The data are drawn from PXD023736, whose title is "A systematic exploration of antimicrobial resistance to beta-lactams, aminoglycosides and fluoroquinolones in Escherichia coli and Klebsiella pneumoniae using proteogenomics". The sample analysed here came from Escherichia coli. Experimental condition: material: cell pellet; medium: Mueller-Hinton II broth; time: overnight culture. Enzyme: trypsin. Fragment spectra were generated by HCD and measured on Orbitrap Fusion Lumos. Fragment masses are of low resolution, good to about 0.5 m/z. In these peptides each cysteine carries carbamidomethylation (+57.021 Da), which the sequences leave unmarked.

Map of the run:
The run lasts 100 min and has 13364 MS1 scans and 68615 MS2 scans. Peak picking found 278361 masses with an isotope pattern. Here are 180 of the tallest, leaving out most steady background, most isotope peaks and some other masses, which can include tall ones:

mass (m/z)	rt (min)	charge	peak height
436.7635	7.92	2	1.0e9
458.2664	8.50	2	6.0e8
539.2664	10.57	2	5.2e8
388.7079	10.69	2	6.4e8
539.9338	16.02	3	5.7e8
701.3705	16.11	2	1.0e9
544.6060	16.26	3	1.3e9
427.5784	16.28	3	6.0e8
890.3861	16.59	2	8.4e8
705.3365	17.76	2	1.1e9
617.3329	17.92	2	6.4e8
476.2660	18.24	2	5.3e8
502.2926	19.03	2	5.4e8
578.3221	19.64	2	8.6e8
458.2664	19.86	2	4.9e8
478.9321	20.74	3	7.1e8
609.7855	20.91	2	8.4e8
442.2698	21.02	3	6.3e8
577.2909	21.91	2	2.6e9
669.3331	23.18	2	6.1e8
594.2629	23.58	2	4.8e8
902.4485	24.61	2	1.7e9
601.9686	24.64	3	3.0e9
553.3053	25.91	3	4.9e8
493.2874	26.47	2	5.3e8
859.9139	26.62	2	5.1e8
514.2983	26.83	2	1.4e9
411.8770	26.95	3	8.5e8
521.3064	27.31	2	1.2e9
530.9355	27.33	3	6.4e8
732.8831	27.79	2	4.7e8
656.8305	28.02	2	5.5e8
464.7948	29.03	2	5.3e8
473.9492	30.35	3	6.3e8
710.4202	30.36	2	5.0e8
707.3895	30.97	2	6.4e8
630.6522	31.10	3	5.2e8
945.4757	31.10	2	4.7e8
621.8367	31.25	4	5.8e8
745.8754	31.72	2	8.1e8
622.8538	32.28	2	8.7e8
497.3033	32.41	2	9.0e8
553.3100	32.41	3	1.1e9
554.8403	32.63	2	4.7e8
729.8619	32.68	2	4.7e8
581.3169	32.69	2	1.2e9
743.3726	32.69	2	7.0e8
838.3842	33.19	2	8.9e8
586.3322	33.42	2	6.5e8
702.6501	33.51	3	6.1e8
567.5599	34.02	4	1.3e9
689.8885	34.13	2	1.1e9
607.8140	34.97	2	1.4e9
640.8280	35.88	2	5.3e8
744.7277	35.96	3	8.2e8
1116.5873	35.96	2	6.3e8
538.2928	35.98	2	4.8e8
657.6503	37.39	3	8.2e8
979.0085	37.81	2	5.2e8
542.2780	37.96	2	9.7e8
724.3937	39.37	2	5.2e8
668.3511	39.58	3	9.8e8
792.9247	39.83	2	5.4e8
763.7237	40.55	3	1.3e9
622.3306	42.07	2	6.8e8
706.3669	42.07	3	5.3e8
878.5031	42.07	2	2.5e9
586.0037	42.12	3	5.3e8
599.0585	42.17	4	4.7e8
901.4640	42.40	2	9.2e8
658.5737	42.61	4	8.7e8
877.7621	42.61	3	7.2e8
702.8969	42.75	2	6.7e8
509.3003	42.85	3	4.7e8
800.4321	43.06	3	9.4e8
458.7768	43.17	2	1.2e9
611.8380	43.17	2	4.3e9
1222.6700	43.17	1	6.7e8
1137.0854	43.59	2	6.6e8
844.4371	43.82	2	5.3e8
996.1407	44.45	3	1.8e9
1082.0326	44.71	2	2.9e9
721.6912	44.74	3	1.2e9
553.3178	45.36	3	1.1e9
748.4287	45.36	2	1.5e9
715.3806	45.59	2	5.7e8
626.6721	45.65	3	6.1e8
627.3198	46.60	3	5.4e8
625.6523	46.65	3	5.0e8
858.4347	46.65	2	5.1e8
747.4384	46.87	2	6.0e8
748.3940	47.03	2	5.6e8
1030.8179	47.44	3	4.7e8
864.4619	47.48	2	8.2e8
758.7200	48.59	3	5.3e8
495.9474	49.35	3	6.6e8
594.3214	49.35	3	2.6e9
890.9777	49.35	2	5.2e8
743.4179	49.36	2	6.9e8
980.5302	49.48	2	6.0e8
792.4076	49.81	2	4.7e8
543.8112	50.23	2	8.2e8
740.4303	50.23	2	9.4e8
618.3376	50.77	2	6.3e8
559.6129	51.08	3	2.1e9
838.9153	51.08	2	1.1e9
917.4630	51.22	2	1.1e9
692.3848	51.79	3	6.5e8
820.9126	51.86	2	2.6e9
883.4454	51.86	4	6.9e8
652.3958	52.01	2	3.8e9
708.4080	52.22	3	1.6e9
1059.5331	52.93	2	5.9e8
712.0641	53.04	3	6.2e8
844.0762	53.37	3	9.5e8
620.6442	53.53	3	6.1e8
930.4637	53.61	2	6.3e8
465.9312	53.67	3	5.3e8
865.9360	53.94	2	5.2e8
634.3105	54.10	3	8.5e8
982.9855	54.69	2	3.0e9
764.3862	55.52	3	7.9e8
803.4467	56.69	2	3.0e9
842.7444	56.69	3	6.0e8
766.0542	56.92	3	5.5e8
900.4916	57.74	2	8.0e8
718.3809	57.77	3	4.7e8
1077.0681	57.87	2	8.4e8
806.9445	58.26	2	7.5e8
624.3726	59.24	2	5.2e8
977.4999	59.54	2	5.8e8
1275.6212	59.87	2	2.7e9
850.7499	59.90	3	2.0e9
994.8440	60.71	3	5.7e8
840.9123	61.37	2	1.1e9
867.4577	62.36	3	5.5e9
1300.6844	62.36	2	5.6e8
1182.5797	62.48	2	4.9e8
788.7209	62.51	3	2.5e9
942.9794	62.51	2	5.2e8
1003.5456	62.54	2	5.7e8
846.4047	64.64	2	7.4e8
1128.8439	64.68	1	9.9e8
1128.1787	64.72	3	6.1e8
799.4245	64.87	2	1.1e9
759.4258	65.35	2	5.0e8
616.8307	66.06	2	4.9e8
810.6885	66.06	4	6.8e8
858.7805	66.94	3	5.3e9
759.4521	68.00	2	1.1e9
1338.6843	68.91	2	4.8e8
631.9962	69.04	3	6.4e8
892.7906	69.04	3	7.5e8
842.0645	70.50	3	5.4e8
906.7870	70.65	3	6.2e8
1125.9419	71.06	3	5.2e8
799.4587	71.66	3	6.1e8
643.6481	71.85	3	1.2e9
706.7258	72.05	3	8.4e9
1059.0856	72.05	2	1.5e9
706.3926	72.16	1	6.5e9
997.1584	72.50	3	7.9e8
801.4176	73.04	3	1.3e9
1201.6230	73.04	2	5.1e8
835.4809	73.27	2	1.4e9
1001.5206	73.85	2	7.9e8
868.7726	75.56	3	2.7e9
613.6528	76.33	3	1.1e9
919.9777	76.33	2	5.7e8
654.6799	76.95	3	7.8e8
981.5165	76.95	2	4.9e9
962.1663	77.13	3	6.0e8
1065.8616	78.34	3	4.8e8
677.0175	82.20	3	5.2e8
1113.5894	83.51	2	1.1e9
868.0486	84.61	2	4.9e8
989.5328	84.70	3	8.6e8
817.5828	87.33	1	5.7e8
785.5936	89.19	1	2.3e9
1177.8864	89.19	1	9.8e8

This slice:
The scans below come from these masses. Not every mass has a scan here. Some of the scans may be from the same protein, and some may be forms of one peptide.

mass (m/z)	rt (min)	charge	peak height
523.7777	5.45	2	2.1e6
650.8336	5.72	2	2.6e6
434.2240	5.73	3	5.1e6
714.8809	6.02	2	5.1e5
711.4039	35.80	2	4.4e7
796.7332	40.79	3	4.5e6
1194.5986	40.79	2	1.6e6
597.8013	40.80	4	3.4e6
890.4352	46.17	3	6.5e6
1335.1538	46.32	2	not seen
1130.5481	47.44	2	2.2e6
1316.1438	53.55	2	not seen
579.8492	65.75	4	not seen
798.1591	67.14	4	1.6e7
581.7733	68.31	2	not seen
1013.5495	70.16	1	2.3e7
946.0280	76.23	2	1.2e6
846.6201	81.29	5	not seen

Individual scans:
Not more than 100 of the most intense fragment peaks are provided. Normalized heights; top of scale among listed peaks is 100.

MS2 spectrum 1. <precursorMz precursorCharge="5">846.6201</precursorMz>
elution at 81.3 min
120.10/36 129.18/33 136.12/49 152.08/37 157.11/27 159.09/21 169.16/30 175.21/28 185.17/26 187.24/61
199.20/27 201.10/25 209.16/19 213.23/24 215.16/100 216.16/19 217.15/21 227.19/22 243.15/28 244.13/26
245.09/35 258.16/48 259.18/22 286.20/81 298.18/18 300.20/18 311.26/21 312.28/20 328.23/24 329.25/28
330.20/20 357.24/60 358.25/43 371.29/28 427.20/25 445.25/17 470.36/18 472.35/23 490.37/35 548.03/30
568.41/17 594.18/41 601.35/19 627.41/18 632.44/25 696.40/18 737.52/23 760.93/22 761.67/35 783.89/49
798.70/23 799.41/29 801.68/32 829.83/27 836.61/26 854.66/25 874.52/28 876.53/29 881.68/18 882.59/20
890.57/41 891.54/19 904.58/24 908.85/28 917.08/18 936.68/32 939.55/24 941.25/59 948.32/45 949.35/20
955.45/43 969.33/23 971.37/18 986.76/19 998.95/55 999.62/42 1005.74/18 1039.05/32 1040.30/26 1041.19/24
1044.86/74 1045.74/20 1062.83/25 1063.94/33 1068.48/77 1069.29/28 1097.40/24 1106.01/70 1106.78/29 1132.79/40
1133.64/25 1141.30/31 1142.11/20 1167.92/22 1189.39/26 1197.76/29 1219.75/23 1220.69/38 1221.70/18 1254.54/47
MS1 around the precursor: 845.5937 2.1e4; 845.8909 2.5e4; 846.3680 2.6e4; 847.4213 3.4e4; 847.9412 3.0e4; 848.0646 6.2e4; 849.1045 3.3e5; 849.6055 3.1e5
Shortlist:
* VDAAIEESVIAHMNELLIALSDDAELSREDRYTQQQR, almost certain, 99%
Source protein: Uncharacterized protein YdcY (ydcY, P64457)
Interpreted peaks:
175.21	y_1
490.37	y_7^2+
548.03	y_8^2+
890.57	y_14^2+
1005.74	y_16^2+
1141.30	y_19^2+
1197.76	y_20^2+
1254.54	y_21^2+
955.45	y_24^3+
998.95	y_25^3+
1044.86	y_26^3+
1068.48	y_27^3+
215.16	b_2
286.20	b_3
357.24	b_4
470.36	b_5
157.11	y_1-H2O
187.24	a_2
258.16	a_3
1106.01	y_18^2+ or y_28^3+
136.12	imm Y

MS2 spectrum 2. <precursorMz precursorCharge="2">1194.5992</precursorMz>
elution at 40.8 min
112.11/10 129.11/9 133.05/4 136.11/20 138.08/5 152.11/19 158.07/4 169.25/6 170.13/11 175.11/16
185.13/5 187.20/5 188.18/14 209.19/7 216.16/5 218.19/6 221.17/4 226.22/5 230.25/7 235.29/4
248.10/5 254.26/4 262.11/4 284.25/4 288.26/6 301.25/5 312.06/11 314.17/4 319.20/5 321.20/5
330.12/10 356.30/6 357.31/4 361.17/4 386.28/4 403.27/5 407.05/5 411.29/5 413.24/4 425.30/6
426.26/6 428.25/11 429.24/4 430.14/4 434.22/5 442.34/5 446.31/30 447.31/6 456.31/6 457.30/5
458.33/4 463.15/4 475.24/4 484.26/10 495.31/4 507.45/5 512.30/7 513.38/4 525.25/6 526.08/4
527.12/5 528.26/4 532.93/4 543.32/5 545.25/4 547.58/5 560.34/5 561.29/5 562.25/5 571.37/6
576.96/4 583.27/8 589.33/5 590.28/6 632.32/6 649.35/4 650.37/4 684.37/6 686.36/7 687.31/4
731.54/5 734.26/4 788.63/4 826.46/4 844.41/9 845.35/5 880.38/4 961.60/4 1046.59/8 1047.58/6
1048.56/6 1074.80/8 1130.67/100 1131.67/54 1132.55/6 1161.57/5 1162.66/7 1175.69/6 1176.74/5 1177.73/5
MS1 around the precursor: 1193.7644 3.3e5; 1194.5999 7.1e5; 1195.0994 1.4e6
Shortlist:
* KFAHSN(deam)GQLNDTLTEVADGTLR, highly likely, 90%
Source protein: NADPH:quinone oxidoreductase MdaB (mdaB, P0AEY7)
Interpreted peaks:
175.11	y_1
288.26	y_2
446.31	y_4
561.29	y_5
632.32	y_6
731.54	y_7
961.60	y_9
1074.80	y_10
1175.69	y_11
1130.67	y_21^2+
484.26	b_4
571.37	b_5
686.36	b_6
428.25	y_4-H2O
330.12	b_3-NH3
319.20	a_3
456.31	a_4
447.31	y_4 13C
1176.74	y_11 13C

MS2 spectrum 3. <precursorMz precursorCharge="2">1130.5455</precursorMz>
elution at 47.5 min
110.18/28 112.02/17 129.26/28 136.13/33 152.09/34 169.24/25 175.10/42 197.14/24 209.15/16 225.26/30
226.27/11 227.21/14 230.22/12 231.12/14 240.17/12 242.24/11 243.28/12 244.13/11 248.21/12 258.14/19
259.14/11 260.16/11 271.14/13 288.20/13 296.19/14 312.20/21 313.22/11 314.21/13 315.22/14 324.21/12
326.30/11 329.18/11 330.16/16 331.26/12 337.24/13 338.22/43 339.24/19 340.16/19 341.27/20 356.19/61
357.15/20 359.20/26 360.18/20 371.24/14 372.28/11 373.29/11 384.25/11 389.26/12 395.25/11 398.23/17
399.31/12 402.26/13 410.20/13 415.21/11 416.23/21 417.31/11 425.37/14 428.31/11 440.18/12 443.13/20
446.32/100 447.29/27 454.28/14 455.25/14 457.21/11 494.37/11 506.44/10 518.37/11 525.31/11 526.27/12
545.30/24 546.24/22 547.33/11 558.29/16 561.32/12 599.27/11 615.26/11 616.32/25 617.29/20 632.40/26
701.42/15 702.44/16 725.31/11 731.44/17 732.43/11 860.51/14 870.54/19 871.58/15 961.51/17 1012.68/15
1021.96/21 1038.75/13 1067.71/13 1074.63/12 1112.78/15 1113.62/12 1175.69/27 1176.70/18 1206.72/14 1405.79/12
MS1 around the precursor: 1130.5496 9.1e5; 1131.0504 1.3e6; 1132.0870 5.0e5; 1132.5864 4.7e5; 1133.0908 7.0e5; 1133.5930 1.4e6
Against scan 2, this peptide measures about 128.11 Da lighter. The peaks in common include that scan's y_2, y_4, y_5, y_6, y_7, y_9, y_10 and y_11. Moved by the same mass: scan 2's b_4 to 356.19 (b_3 here), b_5 to 443.13 (b_4 here), b_6 to 558.29 (b_5 here).
Shortlist:
* FAHSN(deam)GQLNDTLTEVADGTLR, more likely than not, 75%
* FAHSNGQLN(deam)DTLTEVADGTLR, less likely, 10%
Source protein: NADPH:quinone oxidoreductase MdaB (mdaB, P0AEY7)
Interpreted peaks, assuming the first:
175.10	y_1
288.20	y_2
389.26	y_3
446.32	y_4
561.32	y_5
632.40	y_6
731.44	y_7
860.51	y_8
961.51	y_9
1074.63	y_10
1175.69	y_11
356.19	b_3
443.13	b_4
558.29	b_5
615.26	b_6
371.24	y_3-H2O
428.31	y_4-H2O
338.22	b_3-H2O
725.31	b_7-H2O
415.21	a_4
110.18	imm H
357.15	b_3 13C
447.29	y_4 13C
1176.70	y_11 13C

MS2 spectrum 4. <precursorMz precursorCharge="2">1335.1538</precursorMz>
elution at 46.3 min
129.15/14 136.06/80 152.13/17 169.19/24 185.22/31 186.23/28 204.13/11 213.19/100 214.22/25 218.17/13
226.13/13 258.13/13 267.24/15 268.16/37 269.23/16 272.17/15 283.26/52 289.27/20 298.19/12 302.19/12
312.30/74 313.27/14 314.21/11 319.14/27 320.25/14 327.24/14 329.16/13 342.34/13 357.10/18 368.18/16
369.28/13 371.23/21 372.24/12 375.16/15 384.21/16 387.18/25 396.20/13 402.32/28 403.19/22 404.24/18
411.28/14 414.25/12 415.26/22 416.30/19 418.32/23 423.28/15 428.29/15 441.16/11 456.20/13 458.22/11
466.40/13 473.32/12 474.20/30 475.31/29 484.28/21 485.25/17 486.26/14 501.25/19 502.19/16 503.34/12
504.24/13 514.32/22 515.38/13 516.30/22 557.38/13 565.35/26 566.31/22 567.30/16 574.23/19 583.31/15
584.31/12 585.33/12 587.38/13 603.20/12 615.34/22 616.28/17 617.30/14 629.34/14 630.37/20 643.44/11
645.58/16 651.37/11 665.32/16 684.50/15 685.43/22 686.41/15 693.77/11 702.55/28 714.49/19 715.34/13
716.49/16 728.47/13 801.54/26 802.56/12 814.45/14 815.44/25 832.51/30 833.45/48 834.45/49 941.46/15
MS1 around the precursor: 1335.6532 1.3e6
Shortlist:
* VLVVGDMAELGAESEACHVQVGEAAK, almost certain, 99%
Source protein: UDP-N-acetylmuramoyl-tripeptide--D-alanyl-D-alanine ligase (murF, P11880)
Interpreted peaks:
218.17	y_2
289.27	y_3
418.32	y_4
475.31	y_5
702.55	y_7
801.54	y_8
213.19	b_2
312.30	b_3
411.28	b_4
714.49	b_7
129.15	y_1-H2O
557.38	y_6-NH3
685.43	y_7-NH3
565.35	b_6-H2O
185.22	a_2
802.56	y_8 13C

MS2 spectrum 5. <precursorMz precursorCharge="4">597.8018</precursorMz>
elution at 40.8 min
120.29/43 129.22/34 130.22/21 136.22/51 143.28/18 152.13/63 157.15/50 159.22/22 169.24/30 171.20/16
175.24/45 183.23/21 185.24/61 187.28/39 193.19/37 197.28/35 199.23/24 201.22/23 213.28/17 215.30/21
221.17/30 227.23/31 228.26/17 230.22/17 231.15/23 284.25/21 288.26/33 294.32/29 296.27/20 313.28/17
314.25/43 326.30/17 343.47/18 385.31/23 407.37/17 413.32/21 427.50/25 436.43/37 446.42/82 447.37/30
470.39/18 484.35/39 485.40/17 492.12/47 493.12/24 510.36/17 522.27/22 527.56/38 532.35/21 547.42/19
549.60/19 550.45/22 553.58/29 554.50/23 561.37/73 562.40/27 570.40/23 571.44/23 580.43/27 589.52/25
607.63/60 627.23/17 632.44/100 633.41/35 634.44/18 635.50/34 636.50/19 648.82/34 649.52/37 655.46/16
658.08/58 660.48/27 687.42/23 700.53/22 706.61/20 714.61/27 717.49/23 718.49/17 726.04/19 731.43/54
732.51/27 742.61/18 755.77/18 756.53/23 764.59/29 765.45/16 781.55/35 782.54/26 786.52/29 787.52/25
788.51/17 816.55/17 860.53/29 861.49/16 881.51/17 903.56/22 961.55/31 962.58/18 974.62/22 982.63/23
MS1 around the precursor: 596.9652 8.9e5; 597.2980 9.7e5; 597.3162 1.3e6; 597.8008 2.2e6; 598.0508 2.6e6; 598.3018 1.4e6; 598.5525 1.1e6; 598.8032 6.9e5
The same neutral mass as scan 2, in a different charge state and at about the same time. The peaks in common include scan 2's b_5, y_1, y_2, y_4, y_5, y_6, y_7 and y_9.
Shortlist:
* KFAHSN(deam)GQLNDTLTEVADGTLR, more likely than not, 75%
* KFAHSNGQLN(deam)DTLTEVADGTLR, less likely, 10%
* KFAHSNGQ(deam)LNDTLTEVADGTLR, less likely, 5%
Positional isomers that this scan does not fully resolve.
Source protein: NADPH:quinone oxidoreductase MdaB (mdaB, P0AEY7)
Interpreted peaks, assuming the first:
175.24	y_1
288.26	y_2
446.42	y_4
561.37	y_5
632.44	y_6
731.43	y_7
860.53	y_8
961.55	y_9
484.35	b_4
571.44	b_5
436.43	b_8^2+
607.63	b_11^2+
658.08	b_12^2+
714.61	b_13^2+
157.15	y_1-H2O
120.29	imm F
447.37	y_4 13C
485.40	b_4 13C
562.40	y_5 13C
633.41	y_6 13C
732.51	y_7 13C
861.49	y_8 13C
962.58	y_9 13C

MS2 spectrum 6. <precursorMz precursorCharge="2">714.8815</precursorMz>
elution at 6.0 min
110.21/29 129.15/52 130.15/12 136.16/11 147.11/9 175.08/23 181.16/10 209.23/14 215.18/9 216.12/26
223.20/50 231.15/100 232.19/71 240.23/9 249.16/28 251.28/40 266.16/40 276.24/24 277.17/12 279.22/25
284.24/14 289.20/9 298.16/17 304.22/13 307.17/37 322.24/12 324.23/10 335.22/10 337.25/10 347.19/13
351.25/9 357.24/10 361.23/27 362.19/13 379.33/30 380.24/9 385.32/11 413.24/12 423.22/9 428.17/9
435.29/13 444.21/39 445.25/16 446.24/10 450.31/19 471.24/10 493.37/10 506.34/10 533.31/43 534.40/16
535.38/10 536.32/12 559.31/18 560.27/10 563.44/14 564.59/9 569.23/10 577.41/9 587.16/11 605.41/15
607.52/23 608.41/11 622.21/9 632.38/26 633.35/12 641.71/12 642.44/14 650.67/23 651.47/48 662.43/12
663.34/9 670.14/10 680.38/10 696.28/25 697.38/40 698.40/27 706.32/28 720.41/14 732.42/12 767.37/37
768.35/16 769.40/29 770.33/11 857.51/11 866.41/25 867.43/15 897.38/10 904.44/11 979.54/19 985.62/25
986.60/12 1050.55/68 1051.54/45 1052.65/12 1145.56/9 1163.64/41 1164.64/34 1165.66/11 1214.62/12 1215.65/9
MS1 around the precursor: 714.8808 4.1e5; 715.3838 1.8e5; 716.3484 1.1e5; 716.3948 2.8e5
Shortlist:
* KHIALVAHDHCK, almost certain, 99%
Source protein: Methylglyoxal synthase (mgsA, P0A732)
Interpreted peaks:
147.11	y_1
307.17	y_2
444.21	y_3
559.31	y_4
696.28	y_5
767.37	y_6
866.41	y_7
979.54	y_8
1050.55	y_9
1163.64	y_10
266.16	b_2
379.33	b_3
450.31	b_4
563.44	b_5
662.43	b_6
985.62	b_9
129.15	y_1-H2O
289.20	y_2-H2O
249.16	b_2-NH3
361.23	b_3-H2O
351.25	a_3
110.21	imm H
380.24	b_3 13C
445.25	y_3 13C
768.35	y_6 13C
867.43	y_7 13C
986.60	b_9 13C
1051.54	y_9 13C
1164.64	y_10 13C

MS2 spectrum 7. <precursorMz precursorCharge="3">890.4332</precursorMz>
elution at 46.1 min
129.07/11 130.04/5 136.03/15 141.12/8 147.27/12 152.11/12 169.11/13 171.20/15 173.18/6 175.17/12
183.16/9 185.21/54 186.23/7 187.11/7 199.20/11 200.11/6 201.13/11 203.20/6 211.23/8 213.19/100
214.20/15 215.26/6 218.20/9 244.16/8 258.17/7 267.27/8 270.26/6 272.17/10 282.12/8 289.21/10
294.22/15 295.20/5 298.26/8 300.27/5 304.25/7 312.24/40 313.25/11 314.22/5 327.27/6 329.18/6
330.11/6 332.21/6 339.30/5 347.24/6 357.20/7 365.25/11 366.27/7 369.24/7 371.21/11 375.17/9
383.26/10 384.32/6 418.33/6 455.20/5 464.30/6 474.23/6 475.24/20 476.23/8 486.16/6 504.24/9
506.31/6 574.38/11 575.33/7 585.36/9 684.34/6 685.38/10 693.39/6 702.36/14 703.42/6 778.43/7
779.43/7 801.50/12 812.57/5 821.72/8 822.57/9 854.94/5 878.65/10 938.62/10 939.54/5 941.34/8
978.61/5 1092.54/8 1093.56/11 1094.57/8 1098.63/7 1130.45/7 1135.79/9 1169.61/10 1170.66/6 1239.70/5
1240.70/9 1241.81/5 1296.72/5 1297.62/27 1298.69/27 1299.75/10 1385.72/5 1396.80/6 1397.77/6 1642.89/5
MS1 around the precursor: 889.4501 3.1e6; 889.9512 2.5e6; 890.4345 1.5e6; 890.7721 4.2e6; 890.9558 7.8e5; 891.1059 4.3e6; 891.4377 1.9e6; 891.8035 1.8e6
Same neutral mass as scan 4, in a different charge state and at about the same time. Shared peaks include scan 4's b_2, b_3, y_2, y_3, y_4, y_5, y_7 and y_8.
Shortlist:
* VLVVGDMAELGAESEACHVQVGEAAK, almost certain, 99%
Source protein: UDP-N-acetylmuramoyl-tripeptide--D-alanyl-D-alanine ligase (murF, P11880)
Interpreted peaks:
147.27	y_1
218.20	y_2
289.21	y_3
418.33	y_4
475.24	y_5
574.38	y_6
702.36	y_7
801.50	y_8
938.62	y_9
1098.63	y_10
1169.61	y_11
585.36	y_11^2+
1298.69	y_12
1385.72	y_13
693.39	y_13^2+
1642.89	y_16
878.65	y_17^2+
978.61	y_19^2+
213.19	b_2
312.24	b_3
129.07	y_1-H2O
201.13	y_2-NH3
272.17	y_3-NH3
685.38	y_7-NH3
1092.54	y_21-H2O^2+
294.22	b_3-H2O
185.21	a_2
476.23	y_5 13C
703.42	y_7 13C
939.54	y_9 13C
1299.75	y_12 13C

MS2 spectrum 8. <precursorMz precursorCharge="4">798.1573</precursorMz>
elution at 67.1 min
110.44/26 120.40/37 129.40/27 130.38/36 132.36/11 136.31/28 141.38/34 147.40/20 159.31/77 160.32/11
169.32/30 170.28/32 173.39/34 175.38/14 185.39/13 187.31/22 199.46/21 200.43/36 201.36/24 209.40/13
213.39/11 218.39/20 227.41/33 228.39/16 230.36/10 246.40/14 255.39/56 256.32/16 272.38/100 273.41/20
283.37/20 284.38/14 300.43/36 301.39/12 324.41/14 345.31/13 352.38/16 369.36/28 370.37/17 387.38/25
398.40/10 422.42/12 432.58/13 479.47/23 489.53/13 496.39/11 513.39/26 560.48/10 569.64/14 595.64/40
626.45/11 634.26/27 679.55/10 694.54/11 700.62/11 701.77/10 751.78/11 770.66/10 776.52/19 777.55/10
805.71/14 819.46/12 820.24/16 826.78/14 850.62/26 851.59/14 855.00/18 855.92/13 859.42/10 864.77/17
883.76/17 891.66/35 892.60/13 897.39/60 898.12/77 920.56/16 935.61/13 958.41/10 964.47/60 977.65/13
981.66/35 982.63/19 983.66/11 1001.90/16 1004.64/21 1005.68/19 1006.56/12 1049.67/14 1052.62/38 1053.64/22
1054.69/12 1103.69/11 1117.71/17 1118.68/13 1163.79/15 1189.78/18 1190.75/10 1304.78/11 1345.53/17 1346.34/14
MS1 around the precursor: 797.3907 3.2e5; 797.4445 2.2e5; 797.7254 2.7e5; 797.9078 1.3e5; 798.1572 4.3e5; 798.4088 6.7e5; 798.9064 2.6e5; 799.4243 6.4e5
Shortlist: no confident match

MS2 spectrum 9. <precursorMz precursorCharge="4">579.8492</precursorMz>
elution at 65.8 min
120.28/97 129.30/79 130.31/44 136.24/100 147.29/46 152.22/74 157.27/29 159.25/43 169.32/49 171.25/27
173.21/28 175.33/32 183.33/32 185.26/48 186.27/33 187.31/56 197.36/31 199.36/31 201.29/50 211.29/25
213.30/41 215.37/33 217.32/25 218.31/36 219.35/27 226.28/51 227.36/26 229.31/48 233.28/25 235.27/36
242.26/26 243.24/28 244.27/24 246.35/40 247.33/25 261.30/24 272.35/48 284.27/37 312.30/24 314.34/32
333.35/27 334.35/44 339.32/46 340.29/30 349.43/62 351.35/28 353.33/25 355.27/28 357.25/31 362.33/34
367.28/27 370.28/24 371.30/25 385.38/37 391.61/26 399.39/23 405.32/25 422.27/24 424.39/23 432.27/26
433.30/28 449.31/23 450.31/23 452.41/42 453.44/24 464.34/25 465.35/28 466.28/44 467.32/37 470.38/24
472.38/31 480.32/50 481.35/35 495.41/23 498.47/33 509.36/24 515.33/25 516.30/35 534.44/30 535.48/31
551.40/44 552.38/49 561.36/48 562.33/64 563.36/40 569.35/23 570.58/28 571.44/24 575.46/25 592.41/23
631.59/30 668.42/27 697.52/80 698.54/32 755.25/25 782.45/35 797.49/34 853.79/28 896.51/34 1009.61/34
Shortlist:
* AGGAGALLVSRPLDIDLPQLIVK, almost certain, 99%
Source protein: UDP-N-acetylmuramoyl-tripeptide--D-alanyl-D-alanine ligase (murF, P11880)
Interpreted peaks:
147.29	y_1
246.35	y_2
472.38	y_4
697.52	y_6
853.79	y_15^2+
314.34	b_5
385.38	b_6
498.47	b_7
797.49	b_10
367.28	b_6-H2O
698.54	y_6 13C

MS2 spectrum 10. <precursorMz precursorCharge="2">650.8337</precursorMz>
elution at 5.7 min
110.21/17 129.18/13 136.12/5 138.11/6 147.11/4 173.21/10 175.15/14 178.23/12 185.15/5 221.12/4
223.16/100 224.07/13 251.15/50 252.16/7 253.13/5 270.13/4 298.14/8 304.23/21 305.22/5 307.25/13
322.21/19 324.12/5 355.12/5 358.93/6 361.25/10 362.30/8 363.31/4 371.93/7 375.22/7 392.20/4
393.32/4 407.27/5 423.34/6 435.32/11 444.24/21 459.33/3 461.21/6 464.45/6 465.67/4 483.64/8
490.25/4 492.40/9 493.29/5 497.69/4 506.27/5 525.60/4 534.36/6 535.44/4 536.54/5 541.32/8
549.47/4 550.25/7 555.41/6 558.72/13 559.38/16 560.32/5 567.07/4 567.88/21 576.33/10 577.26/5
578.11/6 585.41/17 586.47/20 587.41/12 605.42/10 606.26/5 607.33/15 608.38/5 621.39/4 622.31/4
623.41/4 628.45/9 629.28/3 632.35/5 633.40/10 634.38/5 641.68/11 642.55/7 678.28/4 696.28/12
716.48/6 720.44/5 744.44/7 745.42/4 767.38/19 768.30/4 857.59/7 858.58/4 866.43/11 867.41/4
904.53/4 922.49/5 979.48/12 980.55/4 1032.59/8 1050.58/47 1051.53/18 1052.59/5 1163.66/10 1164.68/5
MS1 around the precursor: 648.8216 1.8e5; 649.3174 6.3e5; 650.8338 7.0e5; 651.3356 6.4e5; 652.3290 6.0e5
Against scan 6, this peptide measures about 128.10 Da lighter. The peaks in common include that scan's y_3, y_4, y_5, y_6, y_7, y_8, y_9 and y_10. Shifted by that mass: that scan's b_3 to 251.15 (b_2 here), b_4 to 322.21 (b_3 here), b_5 to 435.32 (b_4 here), b_6 to 534.36 (b_5 here), b_9 to 857.59 (b_8 here).
Shortlist:
* HIALVAHDHCK, almost certain, 99%
Source protein: Methylglyoxal synthase (mgsA, P0A732)
Interpreted peaks:
147.11	y_1
307.25	y_2
444.24	y_3
559.38	y_4
696.28	y_5
767.38	y_6
866.43	y_7
979.48	y_8
490.25	y_8^2+
1050.58	y_9
1163.66	y_10
251.15	b_2
322.21	b_3
435.32	b_4
534.36	b_5
605.42	b_6
857.59	b_8
129.18	y_1-H2O
541.32	y_4-H2O
678.28	y_5-H2O
1032.59	y_9-H2O
304.23	b_3-H2O
223.16	a_2
407.27	a_4
641.68	p-H2O^2+
560.32	y_4 13C
606.26	b_6 13C
768.30	y_6 13C
858.58	b_8 13C
867.41	y_7 13C
980.55	y_8 13C
1051.53	y_9 13C
1164.68	y_10 13C

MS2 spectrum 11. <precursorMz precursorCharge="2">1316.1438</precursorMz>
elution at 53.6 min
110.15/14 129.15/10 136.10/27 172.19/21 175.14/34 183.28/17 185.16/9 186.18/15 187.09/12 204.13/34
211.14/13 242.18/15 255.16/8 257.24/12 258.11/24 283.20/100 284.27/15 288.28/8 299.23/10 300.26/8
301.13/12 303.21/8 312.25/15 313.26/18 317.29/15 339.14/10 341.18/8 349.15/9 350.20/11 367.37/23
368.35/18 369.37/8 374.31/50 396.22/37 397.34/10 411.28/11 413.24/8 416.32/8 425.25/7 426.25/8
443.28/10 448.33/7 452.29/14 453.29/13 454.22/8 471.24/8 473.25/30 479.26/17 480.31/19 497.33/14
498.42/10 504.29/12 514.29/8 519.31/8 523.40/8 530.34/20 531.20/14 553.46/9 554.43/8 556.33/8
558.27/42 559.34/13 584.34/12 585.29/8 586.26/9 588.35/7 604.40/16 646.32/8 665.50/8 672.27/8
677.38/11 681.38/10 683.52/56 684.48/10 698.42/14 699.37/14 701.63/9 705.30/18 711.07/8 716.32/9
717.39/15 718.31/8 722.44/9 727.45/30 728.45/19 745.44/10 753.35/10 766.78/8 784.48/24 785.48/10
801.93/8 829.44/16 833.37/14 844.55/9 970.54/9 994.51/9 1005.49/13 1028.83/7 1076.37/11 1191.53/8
Shortlist:
* DAAYHFQGDADNDQLSVTPLVGLGK, almost certain, 99%
Source protein: CDP-diacylglycerol--serine O-phosphatidyltransferase PssA (pssA, P23830)
Interpreted peaks:
204.13	y_2
317.29	y_3
374.31	y_4
473.25	y_5
586.26	y_6
683.52	y_7
784.48	y_8
970.54	y_10
258.11	b_3
558.27	b_5
705.30	b_6
833.37	b_7
1005.49	b_9
1076.37	b_10
1191.53	b_11
129.15	y_1-H2O
299.23	y_3-H2O
665.50	y_7-H2O
677.38	a_6
110.15	imm H
136.10	imm Y
559.34	b_5 13C
684.48	y_7 13C
785.48	y_8 13C

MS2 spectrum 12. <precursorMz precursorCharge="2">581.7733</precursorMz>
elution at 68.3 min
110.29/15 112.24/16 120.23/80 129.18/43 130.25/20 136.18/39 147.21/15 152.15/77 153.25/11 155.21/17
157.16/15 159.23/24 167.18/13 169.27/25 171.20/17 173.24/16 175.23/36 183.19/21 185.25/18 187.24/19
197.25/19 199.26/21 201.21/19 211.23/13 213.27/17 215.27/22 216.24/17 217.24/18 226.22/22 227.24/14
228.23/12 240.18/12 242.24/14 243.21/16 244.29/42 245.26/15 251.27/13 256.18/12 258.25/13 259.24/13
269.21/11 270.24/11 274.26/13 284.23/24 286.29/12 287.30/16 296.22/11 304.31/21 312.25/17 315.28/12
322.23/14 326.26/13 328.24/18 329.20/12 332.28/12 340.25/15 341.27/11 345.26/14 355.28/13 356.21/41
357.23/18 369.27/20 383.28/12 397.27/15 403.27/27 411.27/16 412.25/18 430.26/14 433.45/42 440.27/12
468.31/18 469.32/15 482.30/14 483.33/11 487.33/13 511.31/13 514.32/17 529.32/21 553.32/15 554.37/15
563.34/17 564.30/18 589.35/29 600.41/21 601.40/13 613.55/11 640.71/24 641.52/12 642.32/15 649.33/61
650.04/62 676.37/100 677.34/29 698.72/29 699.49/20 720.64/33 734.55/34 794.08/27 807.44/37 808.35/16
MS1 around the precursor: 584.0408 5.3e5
Shortlist:
* (pyro)-QMLMSWVER, almost certain, 99%
Source protein: Methylglyoxal synthase (mgsA, P0A732)
Interpreted peaks:
175.23	y_1
403.27	y_3
589.35	y_4
676.37	y_5
807.44	y_6
243.21	b_2
356.21	b_3
487.33	b_4
157.16	y_1-H2O
328.24	a_3
159.23	imm W
677.34	y_5 13C
808.35	y_6 13C

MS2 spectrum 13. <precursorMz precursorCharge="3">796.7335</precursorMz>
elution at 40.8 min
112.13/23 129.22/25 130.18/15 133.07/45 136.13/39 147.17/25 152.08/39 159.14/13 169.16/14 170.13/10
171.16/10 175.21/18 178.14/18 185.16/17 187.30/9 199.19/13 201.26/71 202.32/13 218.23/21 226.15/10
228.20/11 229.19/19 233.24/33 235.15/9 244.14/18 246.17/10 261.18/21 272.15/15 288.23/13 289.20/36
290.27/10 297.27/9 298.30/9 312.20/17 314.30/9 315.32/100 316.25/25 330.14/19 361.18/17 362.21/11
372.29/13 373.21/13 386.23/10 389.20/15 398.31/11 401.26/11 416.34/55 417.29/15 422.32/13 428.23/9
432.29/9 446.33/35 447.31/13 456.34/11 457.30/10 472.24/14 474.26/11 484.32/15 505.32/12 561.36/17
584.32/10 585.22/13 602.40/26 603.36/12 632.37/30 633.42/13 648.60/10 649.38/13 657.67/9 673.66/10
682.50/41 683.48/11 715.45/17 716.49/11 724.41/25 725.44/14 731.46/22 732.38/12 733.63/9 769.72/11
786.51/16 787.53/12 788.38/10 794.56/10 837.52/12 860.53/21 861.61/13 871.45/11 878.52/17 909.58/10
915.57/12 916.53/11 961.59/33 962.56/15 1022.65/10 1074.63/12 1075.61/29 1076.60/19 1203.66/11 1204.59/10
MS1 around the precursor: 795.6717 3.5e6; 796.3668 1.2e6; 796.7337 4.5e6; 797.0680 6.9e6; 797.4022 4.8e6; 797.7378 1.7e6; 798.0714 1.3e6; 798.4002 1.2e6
The same neutral mass as scan 2, in a different charge state and at about the same time. Shared peaks include that scan's y_1, y_2, y_4, y_5, y_6, y_7, y_9 and y_10.
Shortlist:
* KFAHSN(deam)GQLNDTLTEVADGTLR, more likely than not, 75%
* KFAHSNGQ(deam)LNDTLTEVADGTLR, less likely, 10%
* KFAHSNGQLN(deam)DTLTEVADGTLR, less likely, 5%
Positional isomers that this scan does not fully resolve.
Source protein: NADPH:quinone oxidoreductase MdaB (mdaB, P0AEY7)
Interpreted peaks, assuming the first:
175.21	y_1
288.23	y_2
446.33	y_4
561.36	y_5
632.37	y_6
731.46	y_7
860.53	y_8
961.59	y_9
1074.63	y_10
909.58	y_17^2+
484.32	b_4
871.45	b_8
456.34	a_4
715.45	a_7
372.29	y_3-NH3 or b_7^2+
447.31	y_4 13C
633.42	y_6 13C
732.38	y_7 13C
861.61	y_8 13C
962.56	y_9 13C

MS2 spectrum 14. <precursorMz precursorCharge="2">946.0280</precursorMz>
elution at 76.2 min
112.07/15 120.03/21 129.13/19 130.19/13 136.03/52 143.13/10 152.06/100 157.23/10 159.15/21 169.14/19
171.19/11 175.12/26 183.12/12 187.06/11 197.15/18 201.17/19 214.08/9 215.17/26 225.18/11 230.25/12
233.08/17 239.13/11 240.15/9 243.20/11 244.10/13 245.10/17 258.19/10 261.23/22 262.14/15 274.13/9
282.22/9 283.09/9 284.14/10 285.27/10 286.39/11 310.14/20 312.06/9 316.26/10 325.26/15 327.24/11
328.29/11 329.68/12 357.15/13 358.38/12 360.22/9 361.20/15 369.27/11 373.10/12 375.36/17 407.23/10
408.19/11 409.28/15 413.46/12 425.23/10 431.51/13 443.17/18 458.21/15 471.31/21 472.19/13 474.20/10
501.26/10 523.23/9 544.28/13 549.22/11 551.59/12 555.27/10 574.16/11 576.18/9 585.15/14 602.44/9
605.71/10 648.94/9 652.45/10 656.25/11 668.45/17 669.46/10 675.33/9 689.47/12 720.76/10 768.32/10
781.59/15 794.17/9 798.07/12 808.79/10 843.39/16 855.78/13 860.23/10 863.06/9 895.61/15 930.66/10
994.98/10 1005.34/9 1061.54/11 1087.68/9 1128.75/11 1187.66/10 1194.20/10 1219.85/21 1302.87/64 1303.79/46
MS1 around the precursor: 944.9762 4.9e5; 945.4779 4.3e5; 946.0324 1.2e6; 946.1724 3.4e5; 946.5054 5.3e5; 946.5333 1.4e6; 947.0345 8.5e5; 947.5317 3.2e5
Shortlist:
* LTICTPYFNLPAILVR, almost certain, 99%
Source protein: CDP-diacylglycerol--serine O-phosphatidyltransferase PssA (pssA, P23830)
Interpreted peaks:
175.12	y_1
274.13	y_2
668.45	y_6
781.59	y_7
895.61	y_8
1302.87	y_11
215.17	b_2
328.29	b_3
369.27	y_3-H2O
197.15	b_2-H2O
120.03	imm F
136.03	imm Y
1303.79	y_11 13C

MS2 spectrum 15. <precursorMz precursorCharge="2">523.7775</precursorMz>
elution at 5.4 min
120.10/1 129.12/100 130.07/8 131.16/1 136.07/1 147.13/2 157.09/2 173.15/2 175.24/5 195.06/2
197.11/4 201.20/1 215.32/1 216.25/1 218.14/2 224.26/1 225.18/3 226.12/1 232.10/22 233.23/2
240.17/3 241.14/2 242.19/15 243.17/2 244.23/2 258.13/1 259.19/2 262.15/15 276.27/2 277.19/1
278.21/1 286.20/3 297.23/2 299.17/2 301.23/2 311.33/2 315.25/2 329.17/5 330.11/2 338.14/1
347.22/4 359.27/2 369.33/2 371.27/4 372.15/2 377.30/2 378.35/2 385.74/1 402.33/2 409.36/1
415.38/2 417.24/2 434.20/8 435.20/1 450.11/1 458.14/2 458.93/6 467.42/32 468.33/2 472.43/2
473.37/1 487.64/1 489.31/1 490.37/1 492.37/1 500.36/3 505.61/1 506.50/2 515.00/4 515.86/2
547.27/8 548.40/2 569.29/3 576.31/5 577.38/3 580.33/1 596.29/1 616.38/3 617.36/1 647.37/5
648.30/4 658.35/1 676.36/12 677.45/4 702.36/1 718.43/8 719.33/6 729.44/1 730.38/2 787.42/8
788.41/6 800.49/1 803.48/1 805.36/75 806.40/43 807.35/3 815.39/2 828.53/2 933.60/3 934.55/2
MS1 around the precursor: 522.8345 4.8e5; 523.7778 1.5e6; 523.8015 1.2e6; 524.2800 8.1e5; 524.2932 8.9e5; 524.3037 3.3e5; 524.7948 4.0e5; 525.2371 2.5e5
Shortlist:
* QLSQEGGSLK, almost certain, 98%
Source protein: 2-methylcitrate synthase (prpC, P31660)
Interpreted peaks:
147.13	y_1
347.22	y_3
718.43	y_7
805.36	y_8
242.19	b_2
329.17	b_3
129.12	y_1-H2O
225.18	b_2-NH3
569.29	b_5-NH3
787.42	b_8 or y_8-H2O
806.40	y_8 13C

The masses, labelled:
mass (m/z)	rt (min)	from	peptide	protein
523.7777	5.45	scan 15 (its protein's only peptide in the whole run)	QLSQEGGSLK	prpC (rests on one peptide)
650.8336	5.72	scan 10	HIALVAHDHCK	mgsA
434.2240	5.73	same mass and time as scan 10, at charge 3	HIALVAHDHCK	mgsA
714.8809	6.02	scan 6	KHIALVAHDHCK	mgsA
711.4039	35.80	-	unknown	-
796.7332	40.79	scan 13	KFAHSN(deam)GQLNDTLTEVADGTLR (site uncertain)	mdaB
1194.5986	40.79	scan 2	KFAHSN(deam)GQLNDTLTEVADGTLR	mdaB
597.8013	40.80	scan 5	KFAHSN(deam)GQLNDTLTEVADGTLR (site uncertain)	mdaB
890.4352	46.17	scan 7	VLVVGDMAELGAESEACHVQVGEAAK	murF
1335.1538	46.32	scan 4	VLVVGDMAELGAESEACHVQVGEAAK	murF
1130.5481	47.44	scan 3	FAHSN(deam)GQLNDTLTEVADGTLR (uncertain)	mdaB
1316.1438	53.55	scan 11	DAAYHFQGDADNDQLSVTPLVGLGK	pssA
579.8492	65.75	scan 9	AGGAGALLVSRPLDIDLPQLIVK	murF
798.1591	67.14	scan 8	unknown	-
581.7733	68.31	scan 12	(pyro)-QMLMSWVER	mgsA
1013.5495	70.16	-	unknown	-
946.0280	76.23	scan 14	LTICTPYFNLPAILVR	pssA
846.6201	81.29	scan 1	VDAAIEESVIAHMNELLIALSDDAELSREDRYTQQQR	ydcY

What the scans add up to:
- Scans 2, 3, 5 and 13: 2 peptides of NADPH:quinone oxidoreductase MdaB (mdaB, P0AEY7). These scans cover residues 12-33 of its 193 residues.
- Scans 4, 7 and 9: 2 peptides of UDP-N-acetylmuramoyl-tripeptide--D-alanyl-D-alanine ligase (murF, P11880). These scans cover residues 59-81 and 355-380 of its 452 residues.
- Scans 6, 10 and 12: 3 peptides of Methylglyoxal synthase (mgsA, P0A732). These scans cover residues 12-32 of its 152 residues.
- Scans 11 and 14: 2 peptides of CDP-diacylglycerol--serine O-phosphatidyltransferase PssA (pssA, P23830). These scans cover residues 224-248 and 267-282 of its 451 residues.